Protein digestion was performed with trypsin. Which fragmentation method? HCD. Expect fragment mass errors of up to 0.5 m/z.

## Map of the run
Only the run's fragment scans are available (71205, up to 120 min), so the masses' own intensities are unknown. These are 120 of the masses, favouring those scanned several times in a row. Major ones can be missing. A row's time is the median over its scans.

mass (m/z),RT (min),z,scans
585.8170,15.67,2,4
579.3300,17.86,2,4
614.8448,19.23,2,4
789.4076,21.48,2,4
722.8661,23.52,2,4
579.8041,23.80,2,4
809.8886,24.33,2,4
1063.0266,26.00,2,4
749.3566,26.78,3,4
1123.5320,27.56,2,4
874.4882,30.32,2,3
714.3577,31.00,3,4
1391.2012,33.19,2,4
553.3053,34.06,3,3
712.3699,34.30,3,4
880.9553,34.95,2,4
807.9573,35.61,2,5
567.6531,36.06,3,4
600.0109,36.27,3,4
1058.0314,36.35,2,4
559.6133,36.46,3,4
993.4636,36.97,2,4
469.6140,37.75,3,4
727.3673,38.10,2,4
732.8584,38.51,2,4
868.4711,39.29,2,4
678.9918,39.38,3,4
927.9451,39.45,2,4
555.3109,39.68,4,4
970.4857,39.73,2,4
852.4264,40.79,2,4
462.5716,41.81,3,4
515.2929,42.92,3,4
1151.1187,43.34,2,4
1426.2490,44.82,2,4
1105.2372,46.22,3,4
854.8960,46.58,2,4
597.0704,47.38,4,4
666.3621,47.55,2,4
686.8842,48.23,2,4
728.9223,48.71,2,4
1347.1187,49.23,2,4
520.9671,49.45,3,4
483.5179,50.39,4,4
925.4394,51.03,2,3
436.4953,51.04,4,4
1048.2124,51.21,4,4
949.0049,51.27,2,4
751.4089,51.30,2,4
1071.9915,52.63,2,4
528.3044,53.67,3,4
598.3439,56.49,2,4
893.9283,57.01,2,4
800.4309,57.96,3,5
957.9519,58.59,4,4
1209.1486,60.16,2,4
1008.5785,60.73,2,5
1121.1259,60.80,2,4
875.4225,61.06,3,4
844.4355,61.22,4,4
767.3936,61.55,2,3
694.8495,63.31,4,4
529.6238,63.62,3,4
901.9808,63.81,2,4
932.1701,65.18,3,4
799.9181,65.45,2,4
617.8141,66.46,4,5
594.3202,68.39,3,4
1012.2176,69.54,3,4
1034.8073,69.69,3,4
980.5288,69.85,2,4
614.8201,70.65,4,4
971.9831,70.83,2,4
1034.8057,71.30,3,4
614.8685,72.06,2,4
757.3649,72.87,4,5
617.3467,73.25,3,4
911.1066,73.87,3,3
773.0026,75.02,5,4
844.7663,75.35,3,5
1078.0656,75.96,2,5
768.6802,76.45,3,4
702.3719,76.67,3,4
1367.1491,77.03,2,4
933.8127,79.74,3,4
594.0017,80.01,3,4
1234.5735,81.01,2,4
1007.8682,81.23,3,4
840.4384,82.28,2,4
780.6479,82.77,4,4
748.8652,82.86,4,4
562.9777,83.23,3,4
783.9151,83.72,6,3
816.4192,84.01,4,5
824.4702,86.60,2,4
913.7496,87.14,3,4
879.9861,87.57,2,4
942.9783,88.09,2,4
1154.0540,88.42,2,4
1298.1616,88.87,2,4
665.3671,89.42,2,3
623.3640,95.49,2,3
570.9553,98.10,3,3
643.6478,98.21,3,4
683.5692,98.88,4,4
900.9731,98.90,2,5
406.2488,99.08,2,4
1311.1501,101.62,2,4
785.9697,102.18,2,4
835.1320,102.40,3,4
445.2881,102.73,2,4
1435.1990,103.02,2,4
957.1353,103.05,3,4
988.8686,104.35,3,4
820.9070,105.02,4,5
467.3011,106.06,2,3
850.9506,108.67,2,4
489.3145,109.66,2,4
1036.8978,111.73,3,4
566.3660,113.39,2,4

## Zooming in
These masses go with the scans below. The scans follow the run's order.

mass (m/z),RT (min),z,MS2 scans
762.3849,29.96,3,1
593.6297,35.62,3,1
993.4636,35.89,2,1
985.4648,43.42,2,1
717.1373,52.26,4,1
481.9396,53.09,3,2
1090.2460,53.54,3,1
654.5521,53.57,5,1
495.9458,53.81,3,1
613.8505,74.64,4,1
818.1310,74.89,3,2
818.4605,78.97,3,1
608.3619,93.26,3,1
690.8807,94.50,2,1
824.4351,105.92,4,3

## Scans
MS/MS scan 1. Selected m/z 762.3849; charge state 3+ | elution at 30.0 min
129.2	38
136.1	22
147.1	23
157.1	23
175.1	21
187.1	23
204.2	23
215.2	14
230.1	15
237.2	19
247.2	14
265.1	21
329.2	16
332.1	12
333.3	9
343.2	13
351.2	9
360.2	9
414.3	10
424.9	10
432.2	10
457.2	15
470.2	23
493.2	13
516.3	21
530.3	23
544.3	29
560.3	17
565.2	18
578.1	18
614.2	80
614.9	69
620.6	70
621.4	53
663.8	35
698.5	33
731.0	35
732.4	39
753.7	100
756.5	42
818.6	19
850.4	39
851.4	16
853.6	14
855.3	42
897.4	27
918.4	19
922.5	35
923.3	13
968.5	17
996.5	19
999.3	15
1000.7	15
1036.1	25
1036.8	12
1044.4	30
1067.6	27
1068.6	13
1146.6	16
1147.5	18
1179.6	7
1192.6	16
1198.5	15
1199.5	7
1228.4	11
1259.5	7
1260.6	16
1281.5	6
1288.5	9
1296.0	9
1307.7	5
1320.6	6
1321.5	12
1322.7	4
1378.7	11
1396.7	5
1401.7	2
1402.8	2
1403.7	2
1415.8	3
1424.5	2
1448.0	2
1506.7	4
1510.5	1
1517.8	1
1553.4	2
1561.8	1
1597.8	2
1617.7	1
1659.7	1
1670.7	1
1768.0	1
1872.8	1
Ranking:
1. ITAGVHAENGHMAVQLWHTGR (99%)
Matched peaks: y1-H2O at 157.1, y1 at 175.1, a2 at 187.1, b2 at 215.2, b4 at 343.2, a5 at 414.3, y4 at 470.2, b11++ or b16+++ at 544.3, y13++ at 753.7, precursor-H2O+++ at 756.5, y14++ at 818.6, y7 at 897.4, y16++ at 922.5, y8 at 996.5, y18++ at 1000.7, y19++ at 1036.1, y9 at 1067.6, y9 isotope at 1068.6, y10 at 1198.5, y10 isotope at 1199.5, y13 at 1506.7

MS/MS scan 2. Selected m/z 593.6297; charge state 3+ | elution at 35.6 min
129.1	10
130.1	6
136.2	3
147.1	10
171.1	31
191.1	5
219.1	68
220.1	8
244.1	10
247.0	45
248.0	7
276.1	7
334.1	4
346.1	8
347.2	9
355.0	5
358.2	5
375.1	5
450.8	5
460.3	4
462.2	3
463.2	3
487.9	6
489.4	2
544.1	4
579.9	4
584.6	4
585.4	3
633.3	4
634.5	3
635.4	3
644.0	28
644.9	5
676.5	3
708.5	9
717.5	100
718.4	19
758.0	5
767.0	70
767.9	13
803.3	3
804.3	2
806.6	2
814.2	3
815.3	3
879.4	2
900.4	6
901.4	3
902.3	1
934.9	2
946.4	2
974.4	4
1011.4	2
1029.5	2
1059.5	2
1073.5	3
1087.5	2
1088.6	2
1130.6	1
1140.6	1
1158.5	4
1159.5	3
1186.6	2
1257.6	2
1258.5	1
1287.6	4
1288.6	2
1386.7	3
Ranking:
1. DMVFTREPGGTQLAEK (99%)
Matched peaks: y1-H2O at 129.1, y1 at 147.1, a2 at 219.1, b2 at 247.0, y2 at 276.1, b3 at 346.1, y3 at 347.2, y9++ at 450.8, y4 at 460.3, y12++ at 644.0, y13-H2O++ or b13-NH3++ at 708.5, y13++ at 717.5, y14-H2O++ at 758.0, y14++ at 767.0, y8 at 803.3, b7 at 879.4, y9 at 900.4, y9 isotope at 901.4, y10 at 1029.5, b10-NH3 at 1073.5

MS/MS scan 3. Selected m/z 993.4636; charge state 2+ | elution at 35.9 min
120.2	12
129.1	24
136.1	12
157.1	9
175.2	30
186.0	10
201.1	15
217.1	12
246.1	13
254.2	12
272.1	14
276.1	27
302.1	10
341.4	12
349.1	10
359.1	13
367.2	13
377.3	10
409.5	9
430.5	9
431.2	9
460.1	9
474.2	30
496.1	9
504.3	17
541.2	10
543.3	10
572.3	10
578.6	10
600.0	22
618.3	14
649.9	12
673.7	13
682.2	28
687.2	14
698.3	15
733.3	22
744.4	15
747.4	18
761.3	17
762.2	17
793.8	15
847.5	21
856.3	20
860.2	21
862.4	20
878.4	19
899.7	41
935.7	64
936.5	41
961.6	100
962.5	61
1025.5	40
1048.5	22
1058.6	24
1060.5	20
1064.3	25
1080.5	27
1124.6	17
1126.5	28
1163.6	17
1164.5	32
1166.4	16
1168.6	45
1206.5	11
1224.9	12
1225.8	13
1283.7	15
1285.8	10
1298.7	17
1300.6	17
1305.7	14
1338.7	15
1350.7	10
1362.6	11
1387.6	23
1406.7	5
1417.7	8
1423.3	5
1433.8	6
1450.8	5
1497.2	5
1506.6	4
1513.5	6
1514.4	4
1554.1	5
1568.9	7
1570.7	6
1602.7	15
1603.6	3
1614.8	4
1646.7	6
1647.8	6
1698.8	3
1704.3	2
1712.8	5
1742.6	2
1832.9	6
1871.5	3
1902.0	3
Ranking:
1. FQYGQHTVTLETGM(ox)MAR (95%)
Matched peaks: imm(Y) at 136.1, y1-H2O at 157.1, y1 at 175.2, y2 at 246.1, b2 at 276.1, y3-H2O at 359.1, y3 at 377.3, b4 at 496.1, y9-H2O++ at 504.3, y6 at 682.2, a6 at 733.3, b6-NH3 at 744.4, b6 at 761.3, b7 at 862.4, b8 at 961.6, b8 isotope at 962.5, y9 at 1025.5, y10 at 1124.6, y12 at 1362.6, b12-H2O at 1387.6, a15 at 1712.8

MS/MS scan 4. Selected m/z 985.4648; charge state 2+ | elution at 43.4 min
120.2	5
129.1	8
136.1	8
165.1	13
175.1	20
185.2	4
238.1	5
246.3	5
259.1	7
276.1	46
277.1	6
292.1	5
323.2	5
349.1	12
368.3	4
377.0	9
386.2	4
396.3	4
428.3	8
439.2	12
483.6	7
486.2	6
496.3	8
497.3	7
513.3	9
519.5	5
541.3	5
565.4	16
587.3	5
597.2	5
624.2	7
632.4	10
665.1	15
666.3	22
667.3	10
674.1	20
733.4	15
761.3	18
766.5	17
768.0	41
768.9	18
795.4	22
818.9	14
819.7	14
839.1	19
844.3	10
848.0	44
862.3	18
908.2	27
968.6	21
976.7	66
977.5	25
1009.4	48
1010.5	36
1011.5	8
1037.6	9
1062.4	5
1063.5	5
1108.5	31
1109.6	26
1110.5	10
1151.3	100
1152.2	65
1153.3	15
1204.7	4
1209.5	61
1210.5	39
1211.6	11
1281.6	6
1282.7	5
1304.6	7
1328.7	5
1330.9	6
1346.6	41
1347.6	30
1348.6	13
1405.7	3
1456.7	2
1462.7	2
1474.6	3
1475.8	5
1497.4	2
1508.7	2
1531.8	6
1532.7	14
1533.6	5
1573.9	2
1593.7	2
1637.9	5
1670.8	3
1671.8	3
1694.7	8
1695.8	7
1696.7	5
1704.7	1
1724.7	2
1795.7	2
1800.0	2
Compared with scan 3, this peptide measures about 16.00 Da lighter. Shared peaks include scan 3's b2, b4, b6, b7, y1, y2 and y3. Moved by the same mass: scan 3's y6 to 666.3, y9 to 1009.4, y10 to 1108.5, y12 to 1346.6.
Ranking:
1. FQYGQHTVTLETGMMAR (99%)
Matched peaks: imm(Y) at 136.1, y1 at 175.1, y2 at 246.3, b2-NH3 at 259.1, b2 at 276.1, y3 at 377.0, b3 at 439.2, b4 at 496.3, y5 at 565.4, b5 at 624.2, y6 at 666.3, y6 isotope at 667.3, y12++ at 674.1, a6 at 733.4, b6 at 761.3, y14++ at 766.5, y7 at 795.4, b7-H2O at 844.3, y15++ at 848.0, b7 at 862.3, precursor-H2O++ at 976.7, y9 at 1009.4, y9 isotope at 1010.5, b9 at 1062.4, y10 at 1108.5, y10 isotope at 1109.6, y11 at 1209.5, y11 isotope at 1210.5, b11 at 1304.6, y12-H2O at 1328.7, y12 at 1346.6, y12 isotope at 1347.6, b12 at 1405.7, y13-H2O at 1456.7, b13 at 1462.7, y13 at 1474.6, y14 at 1531.8, b14 at 1593.7, y15 at 1694.7, y15 isotope at 1695.8, b15 at 1724.7, b16 at 1795.7

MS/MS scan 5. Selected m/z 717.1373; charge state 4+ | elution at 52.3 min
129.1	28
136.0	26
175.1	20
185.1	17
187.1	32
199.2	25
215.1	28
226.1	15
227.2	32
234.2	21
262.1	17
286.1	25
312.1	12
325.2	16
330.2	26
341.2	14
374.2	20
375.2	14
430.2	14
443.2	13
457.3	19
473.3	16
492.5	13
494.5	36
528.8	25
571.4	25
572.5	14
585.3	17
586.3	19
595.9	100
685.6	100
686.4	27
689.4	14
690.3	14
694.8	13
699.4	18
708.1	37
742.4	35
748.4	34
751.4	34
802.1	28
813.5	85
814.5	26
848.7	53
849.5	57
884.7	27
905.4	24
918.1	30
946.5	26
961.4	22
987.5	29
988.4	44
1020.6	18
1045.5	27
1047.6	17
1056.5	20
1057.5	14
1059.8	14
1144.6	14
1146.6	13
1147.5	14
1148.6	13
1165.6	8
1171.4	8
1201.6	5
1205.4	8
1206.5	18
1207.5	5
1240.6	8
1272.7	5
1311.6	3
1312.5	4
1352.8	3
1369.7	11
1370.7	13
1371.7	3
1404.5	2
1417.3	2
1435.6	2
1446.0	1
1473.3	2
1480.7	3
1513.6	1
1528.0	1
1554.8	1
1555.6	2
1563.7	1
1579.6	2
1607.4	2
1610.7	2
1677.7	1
Ranking:
1. LTDLQQKDNLAAANPQVVKEMQGVVR (99%)
Matched peaks: y1 at 175.1, a2 at 187.1, b2 at 215.1, b3-H2O at 312.1, b3 at 330.2, y4 at 430.2, b4 at 443.2, b9++ at 528.8, b5 at 571.4, b10++ at 585.3, y12++ at 685.6, y6 at 689.4, b6 at 699.4, y13++ at 742.4, y15++ at 813.5, y16++ at 849.5, y24+++ at 884.7, y17++ at 905.4, y8 at 946.5, y9 at 1045.5, b9 at 1056.5, b9 isotope at 1057.5, y10 at 1144.6, b11 at 1240.6, y11 at 1272.7, b12 at 1311.6, y12-NH3 at 1352.8, y12 at 1369.7, y14 at 1554.8

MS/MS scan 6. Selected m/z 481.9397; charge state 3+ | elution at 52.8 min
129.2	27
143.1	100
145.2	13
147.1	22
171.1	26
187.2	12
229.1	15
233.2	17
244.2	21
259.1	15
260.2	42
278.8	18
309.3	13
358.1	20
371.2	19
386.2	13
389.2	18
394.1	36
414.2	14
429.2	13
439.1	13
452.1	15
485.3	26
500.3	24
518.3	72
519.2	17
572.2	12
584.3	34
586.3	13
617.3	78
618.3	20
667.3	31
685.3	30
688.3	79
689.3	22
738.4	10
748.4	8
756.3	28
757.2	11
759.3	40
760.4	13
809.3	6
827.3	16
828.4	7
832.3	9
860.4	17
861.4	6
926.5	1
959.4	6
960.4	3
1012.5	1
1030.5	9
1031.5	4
Ranking:
1. GIDKAVTAAVEELK (99%)
Matched peaks: y1-H2O at 129.2, a2 at 143.1, y1 at 147.1, b2 at 171.1, y2 at 260.2, y5++ at 309.3, y3-H2O or y7-H2O++ at 371.2, a4 at 386.2, y3 at 389.2, b4 or b9++ at 414.2, b5 at 485.3, y4-H2O at 500.3, y4 at 518.3, y4 isotope at 519.2, b6 at 584.3, y5 at 617.3, y5 isotope at 618.3, b7-H2O at 667.3, b7 at 685.3, y6 at 688.3, y6 isotope at 689.3, b8-H2O at 738.4, b8 at 756.3, b8 isotope at 757.2, y7 at 759.3, y7 isotope at 760.4, b9-H2O at 809.3, b9 at 827.3, b9 isotope at 828.4, y8 at 860.4, y8 isotope at 861.4, b10 at 926.5, y9 at 959.4, y9 isotope at 960.4, y10-H2O at 1012.5, y10 at 1030.5, y10 isotope at 1031.5

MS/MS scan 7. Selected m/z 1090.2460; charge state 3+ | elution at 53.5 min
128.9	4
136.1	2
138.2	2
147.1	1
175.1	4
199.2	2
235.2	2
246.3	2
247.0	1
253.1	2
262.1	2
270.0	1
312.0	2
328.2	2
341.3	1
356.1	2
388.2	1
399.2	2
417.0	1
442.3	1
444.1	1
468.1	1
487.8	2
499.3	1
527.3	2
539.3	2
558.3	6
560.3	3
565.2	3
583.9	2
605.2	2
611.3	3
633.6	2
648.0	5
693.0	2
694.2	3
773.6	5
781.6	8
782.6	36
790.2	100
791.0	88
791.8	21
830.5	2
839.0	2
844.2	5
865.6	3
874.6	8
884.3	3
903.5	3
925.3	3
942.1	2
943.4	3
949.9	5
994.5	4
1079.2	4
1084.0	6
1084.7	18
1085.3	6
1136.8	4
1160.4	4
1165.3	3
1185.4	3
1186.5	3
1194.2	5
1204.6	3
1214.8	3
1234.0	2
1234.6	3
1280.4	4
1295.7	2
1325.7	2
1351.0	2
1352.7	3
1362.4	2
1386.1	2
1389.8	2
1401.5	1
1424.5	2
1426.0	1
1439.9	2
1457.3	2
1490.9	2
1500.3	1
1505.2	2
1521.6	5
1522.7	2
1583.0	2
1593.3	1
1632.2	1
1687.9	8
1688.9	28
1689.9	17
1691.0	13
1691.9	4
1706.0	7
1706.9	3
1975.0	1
Ranking:
1. IREQIARGELKPGDALPTESALQTEFGVSR (98%)
Matched peaks: y1 at 175.1, y5 at 565.2, b10++ at 583.9, b11++ at 648.0, y6 at 694.2, b14++ or y22+++ at 782.6, b16++ at 874.6, b25++ at 1352.7, y14 at 1521.6, y14 isotope at 1522.7, y16-NH3 at 1688.9, y16-NH3 isotope at 1689.9, y16 at 1706.0, y16 isotope at 1706.9, y19 at 1975.0

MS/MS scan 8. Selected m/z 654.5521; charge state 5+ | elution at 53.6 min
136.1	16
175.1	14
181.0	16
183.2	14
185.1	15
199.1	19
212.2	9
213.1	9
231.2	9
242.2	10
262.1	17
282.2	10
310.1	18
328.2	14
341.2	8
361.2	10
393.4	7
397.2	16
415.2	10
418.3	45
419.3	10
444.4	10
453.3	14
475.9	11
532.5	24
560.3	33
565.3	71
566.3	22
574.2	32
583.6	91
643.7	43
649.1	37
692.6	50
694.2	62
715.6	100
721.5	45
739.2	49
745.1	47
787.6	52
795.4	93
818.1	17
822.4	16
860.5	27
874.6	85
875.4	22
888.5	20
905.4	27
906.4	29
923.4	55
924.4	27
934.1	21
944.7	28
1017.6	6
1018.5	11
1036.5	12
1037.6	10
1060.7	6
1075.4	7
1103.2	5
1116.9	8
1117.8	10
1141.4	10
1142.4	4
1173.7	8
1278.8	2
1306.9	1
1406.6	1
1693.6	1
Same neutral mass as scan 7, at another charge and at about the same time. Recurring here: that scan's b16++, y1, y5 and y6.
Ranking:
1. IREQIARGELKPGDALPTESALQTEFGVSR (99%)
Matched peaks: b2++ at 136.1, y1 at 175.1, y3++ at 181.0, a2 at 242.2, y2 at 262.1, y3 at 361.2, y4 at 418.3, y4 isotope at 419.3, y5 at 565.3, y5 isotope at 566.3, b16+++ or b10++ at 583.6, b19+++ at 692.6, y6 at 694.2, b20+++ at 721.5, b21+++ at 745.1, y7 at 795.4, b15++ or y15++ at 818.1, b16++ at 874.6, y8-H2O at 905.4, y8-NH3 at 906.4, y8 at 923.4, y8 isotope at 924.4, y9-H2O at 1018.5, y9 at 1036.5, b21++ at 1116.9, b22++ at 1173.7

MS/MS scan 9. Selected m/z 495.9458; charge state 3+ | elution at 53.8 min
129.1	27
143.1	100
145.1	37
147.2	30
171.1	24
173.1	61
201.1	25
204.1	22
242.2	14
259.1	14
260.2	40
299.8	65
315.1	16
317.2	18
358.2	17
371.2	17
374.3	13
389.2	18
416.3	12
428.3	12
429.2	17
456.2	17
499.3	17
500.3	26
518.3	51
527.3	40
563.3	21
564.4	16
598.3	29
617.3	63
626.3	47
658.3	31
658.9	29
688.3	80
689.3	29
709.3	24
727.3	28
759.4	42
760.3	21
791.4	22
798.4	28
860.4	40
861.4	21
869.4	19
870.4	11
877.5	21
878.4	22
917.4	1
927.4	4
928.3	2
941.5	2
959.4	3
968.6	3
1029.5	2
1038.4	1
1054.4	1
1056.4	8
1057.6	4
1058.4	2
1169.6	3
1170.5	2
Relative to scan 6, the neutral mass is about 42.02 Da heavier. Shared peaks include that scan's y2, y3, y4, y5, y6, y7, y8 and y9. Shifted by that mass: scan 6's b5 to 527.3, b6 to 626.3, b7 to 727.3, b8 to 798.4, b9 to 869.4.
Ranking:
1. GIDK(ac)AVTAAVEELK (60%)
2. (ac)-GIDKAVTAAVEELK (5%)
3. anything else (35%)
Positional isomers that this scan does not fully resolve.
Matched peaks under the best match: y1-H2O at 129.1, a2 at 143.1, y1 at 147.2, b2 at 171.1, y2-H2O at 242.2, y2 at 260.2, y3-H2O or y7-H2O++ at 371.2, y3 at 389.2, a4 at 428.3, b4 at 456.2, a5 at 499.3, y4-H2O at 500.3, y4 at 518.3, b5 at 527.3, a6 at 598.3, y5 at 617.3, b6 at 626.3, y12++ at 658.3, y6 at 688.3, y6 isotope at 689.3, b7-H2O at 709.3, b7 at 727.3, y7 at 759.4, y7 isotope at 760.3, b8 at 798.4, y8 at 860.4, y8 isotope at 861.4, b9 at 869.4, b9 isotope at 870.4, y9 at 959.4, b10 at 968.6

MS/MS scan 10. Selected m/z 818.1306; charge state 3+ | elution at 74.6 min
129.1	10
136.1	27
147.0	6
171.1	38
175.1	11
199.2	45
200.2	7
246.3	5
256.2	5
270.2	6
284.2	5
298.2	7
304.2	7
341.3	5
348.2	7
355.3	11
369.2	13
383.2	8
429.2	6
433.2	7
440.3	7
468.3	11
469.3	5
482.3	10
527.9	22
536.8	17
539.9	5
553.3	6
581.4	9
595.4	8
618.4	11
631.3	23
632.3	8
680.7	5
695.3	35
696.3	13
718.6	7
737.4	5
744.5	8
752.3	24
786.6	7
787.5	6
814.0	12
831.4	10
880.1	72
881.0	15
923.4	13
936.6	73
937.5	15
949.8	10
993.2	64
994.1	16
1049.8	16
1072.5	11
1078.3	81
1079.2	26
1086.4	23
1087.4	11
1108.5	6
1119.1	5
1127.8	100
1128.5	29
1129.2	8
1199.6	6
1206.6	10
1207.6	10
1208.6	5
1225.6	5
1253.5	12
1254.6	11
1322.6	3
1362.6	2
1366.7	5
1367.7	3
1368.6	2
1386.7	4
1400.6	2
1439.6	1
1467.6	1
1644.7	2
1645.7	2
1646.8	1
Ranking:
1. VVVGLLLGEVIRTNELKADEER (99%)
Matched peaks: a2 at 171.1, y1 at 175.1, b2 at 199.2, a3 at 270.2, b3 at 298.2, y2 at 304.2, b4 at 355.3, y3 at 433.2, a5 at 440.3, b5 at 468.3, b5 isotope at 469.3, b6 at 581.4, y11++ at 680.7, y12++ at 737.4, y20+++ at 752.3, y15++ at 880.1, y16++ at 936.6, y17++ at 993.2, y18++ at 1049.8, y19++ at 1078.3, y9-NH3 at 1086.4, y9-NH3 isotope at 1087.4, y20++ at 1127.8

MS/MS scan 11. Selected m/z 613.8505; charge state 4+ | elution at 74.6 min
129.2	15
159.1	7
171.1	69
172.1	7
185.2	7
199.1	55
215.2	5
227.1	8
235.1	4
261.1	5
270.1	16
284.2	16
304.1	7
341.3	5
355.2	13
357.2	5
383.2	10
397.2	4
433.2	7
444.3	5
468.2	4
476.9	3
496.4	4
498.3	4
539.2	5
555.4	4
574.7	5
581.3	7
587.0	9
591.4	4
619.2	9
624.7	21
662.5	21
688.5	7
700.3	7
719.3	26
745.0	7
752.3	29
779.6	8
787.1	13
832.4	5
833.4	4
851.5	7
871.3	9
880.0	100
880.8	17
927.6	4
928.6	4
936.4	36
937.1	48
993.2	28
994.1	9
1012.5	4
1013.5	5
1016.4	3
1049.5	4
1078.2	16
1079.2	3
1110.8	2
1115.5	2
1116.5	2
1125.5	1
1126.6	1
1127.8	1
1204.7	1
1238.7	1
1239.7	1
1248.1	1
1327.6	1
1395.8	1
Same neutral mass as scan 10, in a different charge state and at about the same time. The peaks in common include that scan's y2, y3, y15++, y16++, y17++, y18++, y19++ and y20+++.
Ranking:
1. VVVGLLLGEVIRTNELKADEER (99%)
Matched peaks: a2 at 171.1, b2 at 199.1, a3 at 270.1, y2 at 304.1, b4 at 355.2, y3 at 433.2, b5 at 468.2, b6 at 581.3, y15+++ at 587.0, y5 at 619.2, y16+++ or b12++ at 624.7, y17+++ at 662.5, y18+++ at 700.3, y19+++ at 719.3, y20+++ at 752.3, y13++ at 787.1, y14++ at 851.5, y15-H2O++ or y15-NH3++ at 871.3, y15++ at 880.0, y16-H2O++ at 927.6, y16++ at 936.4, y17++ at 993.2, y18++ at 1049.5, y19++ at 1078.2

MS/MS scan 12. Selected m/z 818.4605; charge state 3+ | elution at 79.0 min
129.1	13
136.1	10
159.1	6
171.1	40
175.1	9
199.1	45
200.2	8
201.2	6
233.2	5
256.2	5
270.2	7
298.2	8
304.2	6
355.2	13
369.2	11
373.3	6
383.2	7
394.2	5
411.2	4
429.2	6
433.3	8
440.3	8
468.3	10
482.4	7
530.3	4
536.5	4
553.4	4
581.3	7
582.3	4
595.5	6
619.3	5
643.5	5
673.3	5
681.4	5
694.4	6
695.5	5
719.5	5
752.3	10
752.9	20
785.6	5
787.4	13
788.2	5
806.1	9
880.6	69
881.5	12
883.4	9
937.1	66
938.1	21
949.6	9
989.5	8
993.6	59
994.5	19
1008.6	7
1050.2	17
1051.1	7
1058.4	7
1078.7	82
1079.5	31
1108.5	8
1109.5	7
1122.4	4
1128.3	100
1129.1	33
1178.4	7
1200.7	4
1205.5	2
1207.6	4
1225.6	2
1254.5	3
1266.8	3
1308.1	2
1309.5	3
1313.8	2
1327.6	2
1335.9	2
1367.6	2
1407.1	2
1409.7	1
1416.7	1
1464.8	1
Relative to scan 11, this peptide measures about 0.99 Da heavier. Recurring here: that scan's b5, b6, y2, y3, y5, y13++, y17++ and y19++.
Ranking:
1. VVVGLLLGEVIRTN(deam)ELKADEER (90%)
Matched peaks: a2 at 171.1, y1 at 175.1, b2 at 199.1, a3 at 270.2, b3 at 298.2, y2 at 304.2, b4 at 355.2, y3 at 433.3, a5 at 440.3, b5 at 468.3, y4-H2O at 530.3, a6 at 553.4, b6 at 581.3, y5 at 619.3, y11++ at 681.4, b7 at 694.4, y13++ at 787.4, y15++ or b9 at 880.6, y16++ at 937.1, y8 at 989.5, y17++ at 993.6, y18++ at 1050.2, y19++ at 1078.7, y20++ at 1128.3, y10 at 1205.5, b14 at 1464.8

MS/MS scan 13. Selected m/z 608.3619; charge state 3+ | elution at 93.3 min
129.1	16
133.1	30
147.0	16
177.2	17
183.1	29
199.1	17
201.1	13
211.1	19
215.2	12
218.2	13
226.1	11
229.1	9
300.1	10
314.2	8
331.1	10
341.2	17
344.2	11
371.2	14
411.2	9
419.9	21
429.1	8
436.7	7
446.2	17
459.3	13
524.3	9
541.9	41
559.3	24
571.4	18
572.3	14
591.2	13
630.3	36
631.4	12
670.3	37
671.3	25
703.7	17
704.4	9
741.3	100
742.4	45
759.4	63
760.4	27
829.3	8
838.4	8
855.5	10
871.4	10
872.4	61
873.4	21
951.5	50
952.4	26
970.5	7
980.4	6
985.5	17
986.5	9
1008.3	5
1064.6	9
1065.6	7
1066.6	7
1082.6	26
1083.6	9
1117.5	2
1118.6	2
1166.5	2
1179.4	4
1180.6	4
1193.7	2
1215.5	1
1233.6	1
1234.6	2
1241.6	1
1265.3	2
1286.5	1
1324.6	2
Ranking:
1. KPTPFVAPLLEALDIAK (99%)
Matched peaks: y1-H2O at 129.1, y1 at 147.0, y2-NH3 at 201.1, y2 at 218.2, b2 at 226.1, y3-NH3 at 314.2, y3 at 331.1, b7++ at 371.2, b8++ at 419.9, y4-NH3 at 429.1, y8++ at 436.7, y4 at 446.2, b10-NH3++ or b10-H2O++ at 524.3, y10++ at 541.9, y5 at 559.3, b5 at 571.4, y6 at 630.3, y6 isotope at 631.4, b6 at 670.3, b7 at 741.3, b7 isotope at 742.4, y7 at 759.4, y7 isotope at 760.4, b8 at 838.4, y8 at 872.4, y8 isotope at 873.4, b9 at 951.5, b9 isotope at 952.4, y9 at 985.5, y9 isotope at 986.5, b10 at 1064.6, y10 at 1082.6, y10 isotope at 1083.6, b11 at 1193.7, y12-H2O at 1234.6

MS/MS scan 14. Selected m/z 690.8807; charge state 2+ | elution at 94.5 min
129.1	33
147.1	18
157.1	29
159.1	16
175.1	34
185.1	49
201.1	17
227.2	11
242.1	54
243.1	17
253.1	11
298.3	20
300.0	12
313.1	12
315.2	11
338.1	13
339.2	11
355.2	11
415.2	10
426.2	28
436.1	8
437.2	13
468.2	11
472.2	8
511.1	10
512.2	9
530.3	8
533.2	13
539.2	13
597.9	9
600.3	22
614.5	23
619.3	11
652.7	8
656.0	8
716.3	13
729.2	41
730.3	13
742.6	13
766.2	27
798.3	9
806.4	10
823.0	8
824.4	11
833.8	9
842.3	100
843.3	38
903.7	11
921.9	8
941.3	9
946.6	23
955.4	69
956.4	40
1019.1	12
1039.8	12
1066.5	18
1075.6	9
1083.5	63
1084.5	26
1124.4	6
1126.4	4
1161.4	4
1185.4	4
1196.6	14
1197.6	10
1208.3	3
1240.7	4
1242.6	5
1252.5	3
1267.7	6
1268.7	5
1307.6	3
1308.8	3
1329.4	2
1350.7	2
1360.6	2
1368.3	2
Ranking:
1. LAIQILEYFDR (99%)
Matched peaks: a2 or y1-H2O at 157.1, y1 at 175.1, b2 at 185.1, b3 at 298.3, b4 at 426.2, y3 at 437.2, b5 at 539.2, y4 at 600.3, y5 at 729.2, y5 isotope at 730.3, y6-H2O at 824.4, y6 at 842.3, y6 isotope at 843.3, y7 at 955.4, y7 isotope at 956.4, y8-NH3 at 1066.5, y8 at 1083.5, y8 isotope at 1084.5, y9 at 1196.6, y9 isotope at 1197.6, y10 at 1267.7, y10 isotope at 1268.7

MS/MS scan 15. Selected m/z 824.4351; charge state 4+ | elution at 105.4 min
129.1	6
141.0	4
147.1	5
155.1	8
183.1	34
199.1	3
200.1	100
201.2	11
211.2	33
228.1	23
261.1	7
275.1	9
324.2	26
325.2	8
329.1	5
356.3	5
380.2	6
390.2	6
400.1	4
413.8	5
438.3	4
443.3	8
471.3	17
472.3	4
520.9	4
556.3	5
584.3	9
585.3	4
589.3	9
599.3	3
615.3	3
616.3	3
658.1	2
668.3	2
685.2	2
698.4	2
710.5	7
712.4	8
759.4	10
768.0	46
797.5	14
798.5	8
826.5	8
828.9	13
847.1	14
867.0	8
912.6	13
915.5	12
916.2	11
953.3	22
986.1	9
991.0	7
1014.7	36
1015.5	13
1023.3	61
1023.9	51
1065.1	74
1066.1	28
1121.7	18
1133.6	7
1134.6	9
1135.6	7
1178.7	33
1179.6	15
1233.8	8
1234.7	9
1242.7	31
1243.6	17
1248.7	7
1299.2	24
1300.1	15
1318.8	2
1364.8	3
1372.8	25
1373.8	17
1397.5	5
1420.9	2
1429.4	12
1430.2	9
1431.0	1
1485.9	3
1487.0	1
Ranking:
1. NIPLLFLQNITGFMVGRD(me)YEAEGIAKDGAK (25%)
2. NIPLLFLQNITGFMVGRDYE(me)AEGIAKDGAK (25%)
3. NIPLLFLQNITGFMVGRDYEAE(me)GIAKDGAK (25%)
4. NIPLLFLQNITGFMVGR(me)DYEAEGIAKDGAK (15%)
Positional isomers that this scan does not fully resolve.
Matched peaks under the best match: y1-H2O at 129.1, y1 at 147.1, a2 or y2-H2O at 200.1, b2-NH3 at 211.2, b2 at 228.1, y3 at 275.1, y8++ at 380.2, y4 at 390.2, b4 at 438.3, y6 at 589.3, b6 at 698.4, y20+++ at 710.5, y8 at 759.4, y15++ at 797.5, y23+++ at 828.9, y16++ at 847.1, y17++ at 912.6, y25+++ at 915.5, y26+++ at 953.3, y18++ at 986.1, y27+++ at 991.0, y19++ at 1014.7, y20++ at 1065.1, y21++ at 1121.7, y22++ at 1178.7, y23++ at 1242.7, y24++ at 1299.2, y25++ at 1372.8, y26++ at 1429.4, y27++ at 1485.9

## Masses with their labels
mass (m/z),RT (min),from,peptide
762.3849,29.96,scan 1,ITAGVHAENGHMAVQLWHTGR
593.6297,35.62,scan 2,DMVFTREPGGTQLAEK
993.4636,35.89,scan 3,FQYGQHTVTLETGM(ox)MAR
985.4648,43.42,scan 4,FQYGQHTVTLETGMMAR
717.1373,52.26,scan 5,LTDLQQKDNLAAANPQVVKEMQGVVR
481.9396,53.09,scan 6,GIDKAVTAAVEELK
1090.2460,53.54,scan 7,IREQIARGELKPGDALPTESALQTEFGVSR
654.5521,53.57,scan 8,IREQIARGELKPGDALPTESALQTEFGVSR
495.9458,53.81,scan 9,GIDK(ac)AVTAAVEELK (uncertain)
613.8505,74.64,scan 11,VVVGLLLGEVIRTNELKADEER
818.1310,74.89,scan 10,VVVGLLLGEVIRTNELKADEER
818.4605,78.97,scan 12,VVVGLLLGEVIRTN(deam)ELKADEER
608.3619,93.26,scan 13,KPTPFVAPLLEALDIAK
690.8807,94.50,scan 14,LAIQILEYFDR
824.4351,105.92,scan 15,NIPLLFLQNITGFMVGRD(me)YEAEGIAKDGAK (site uncertain)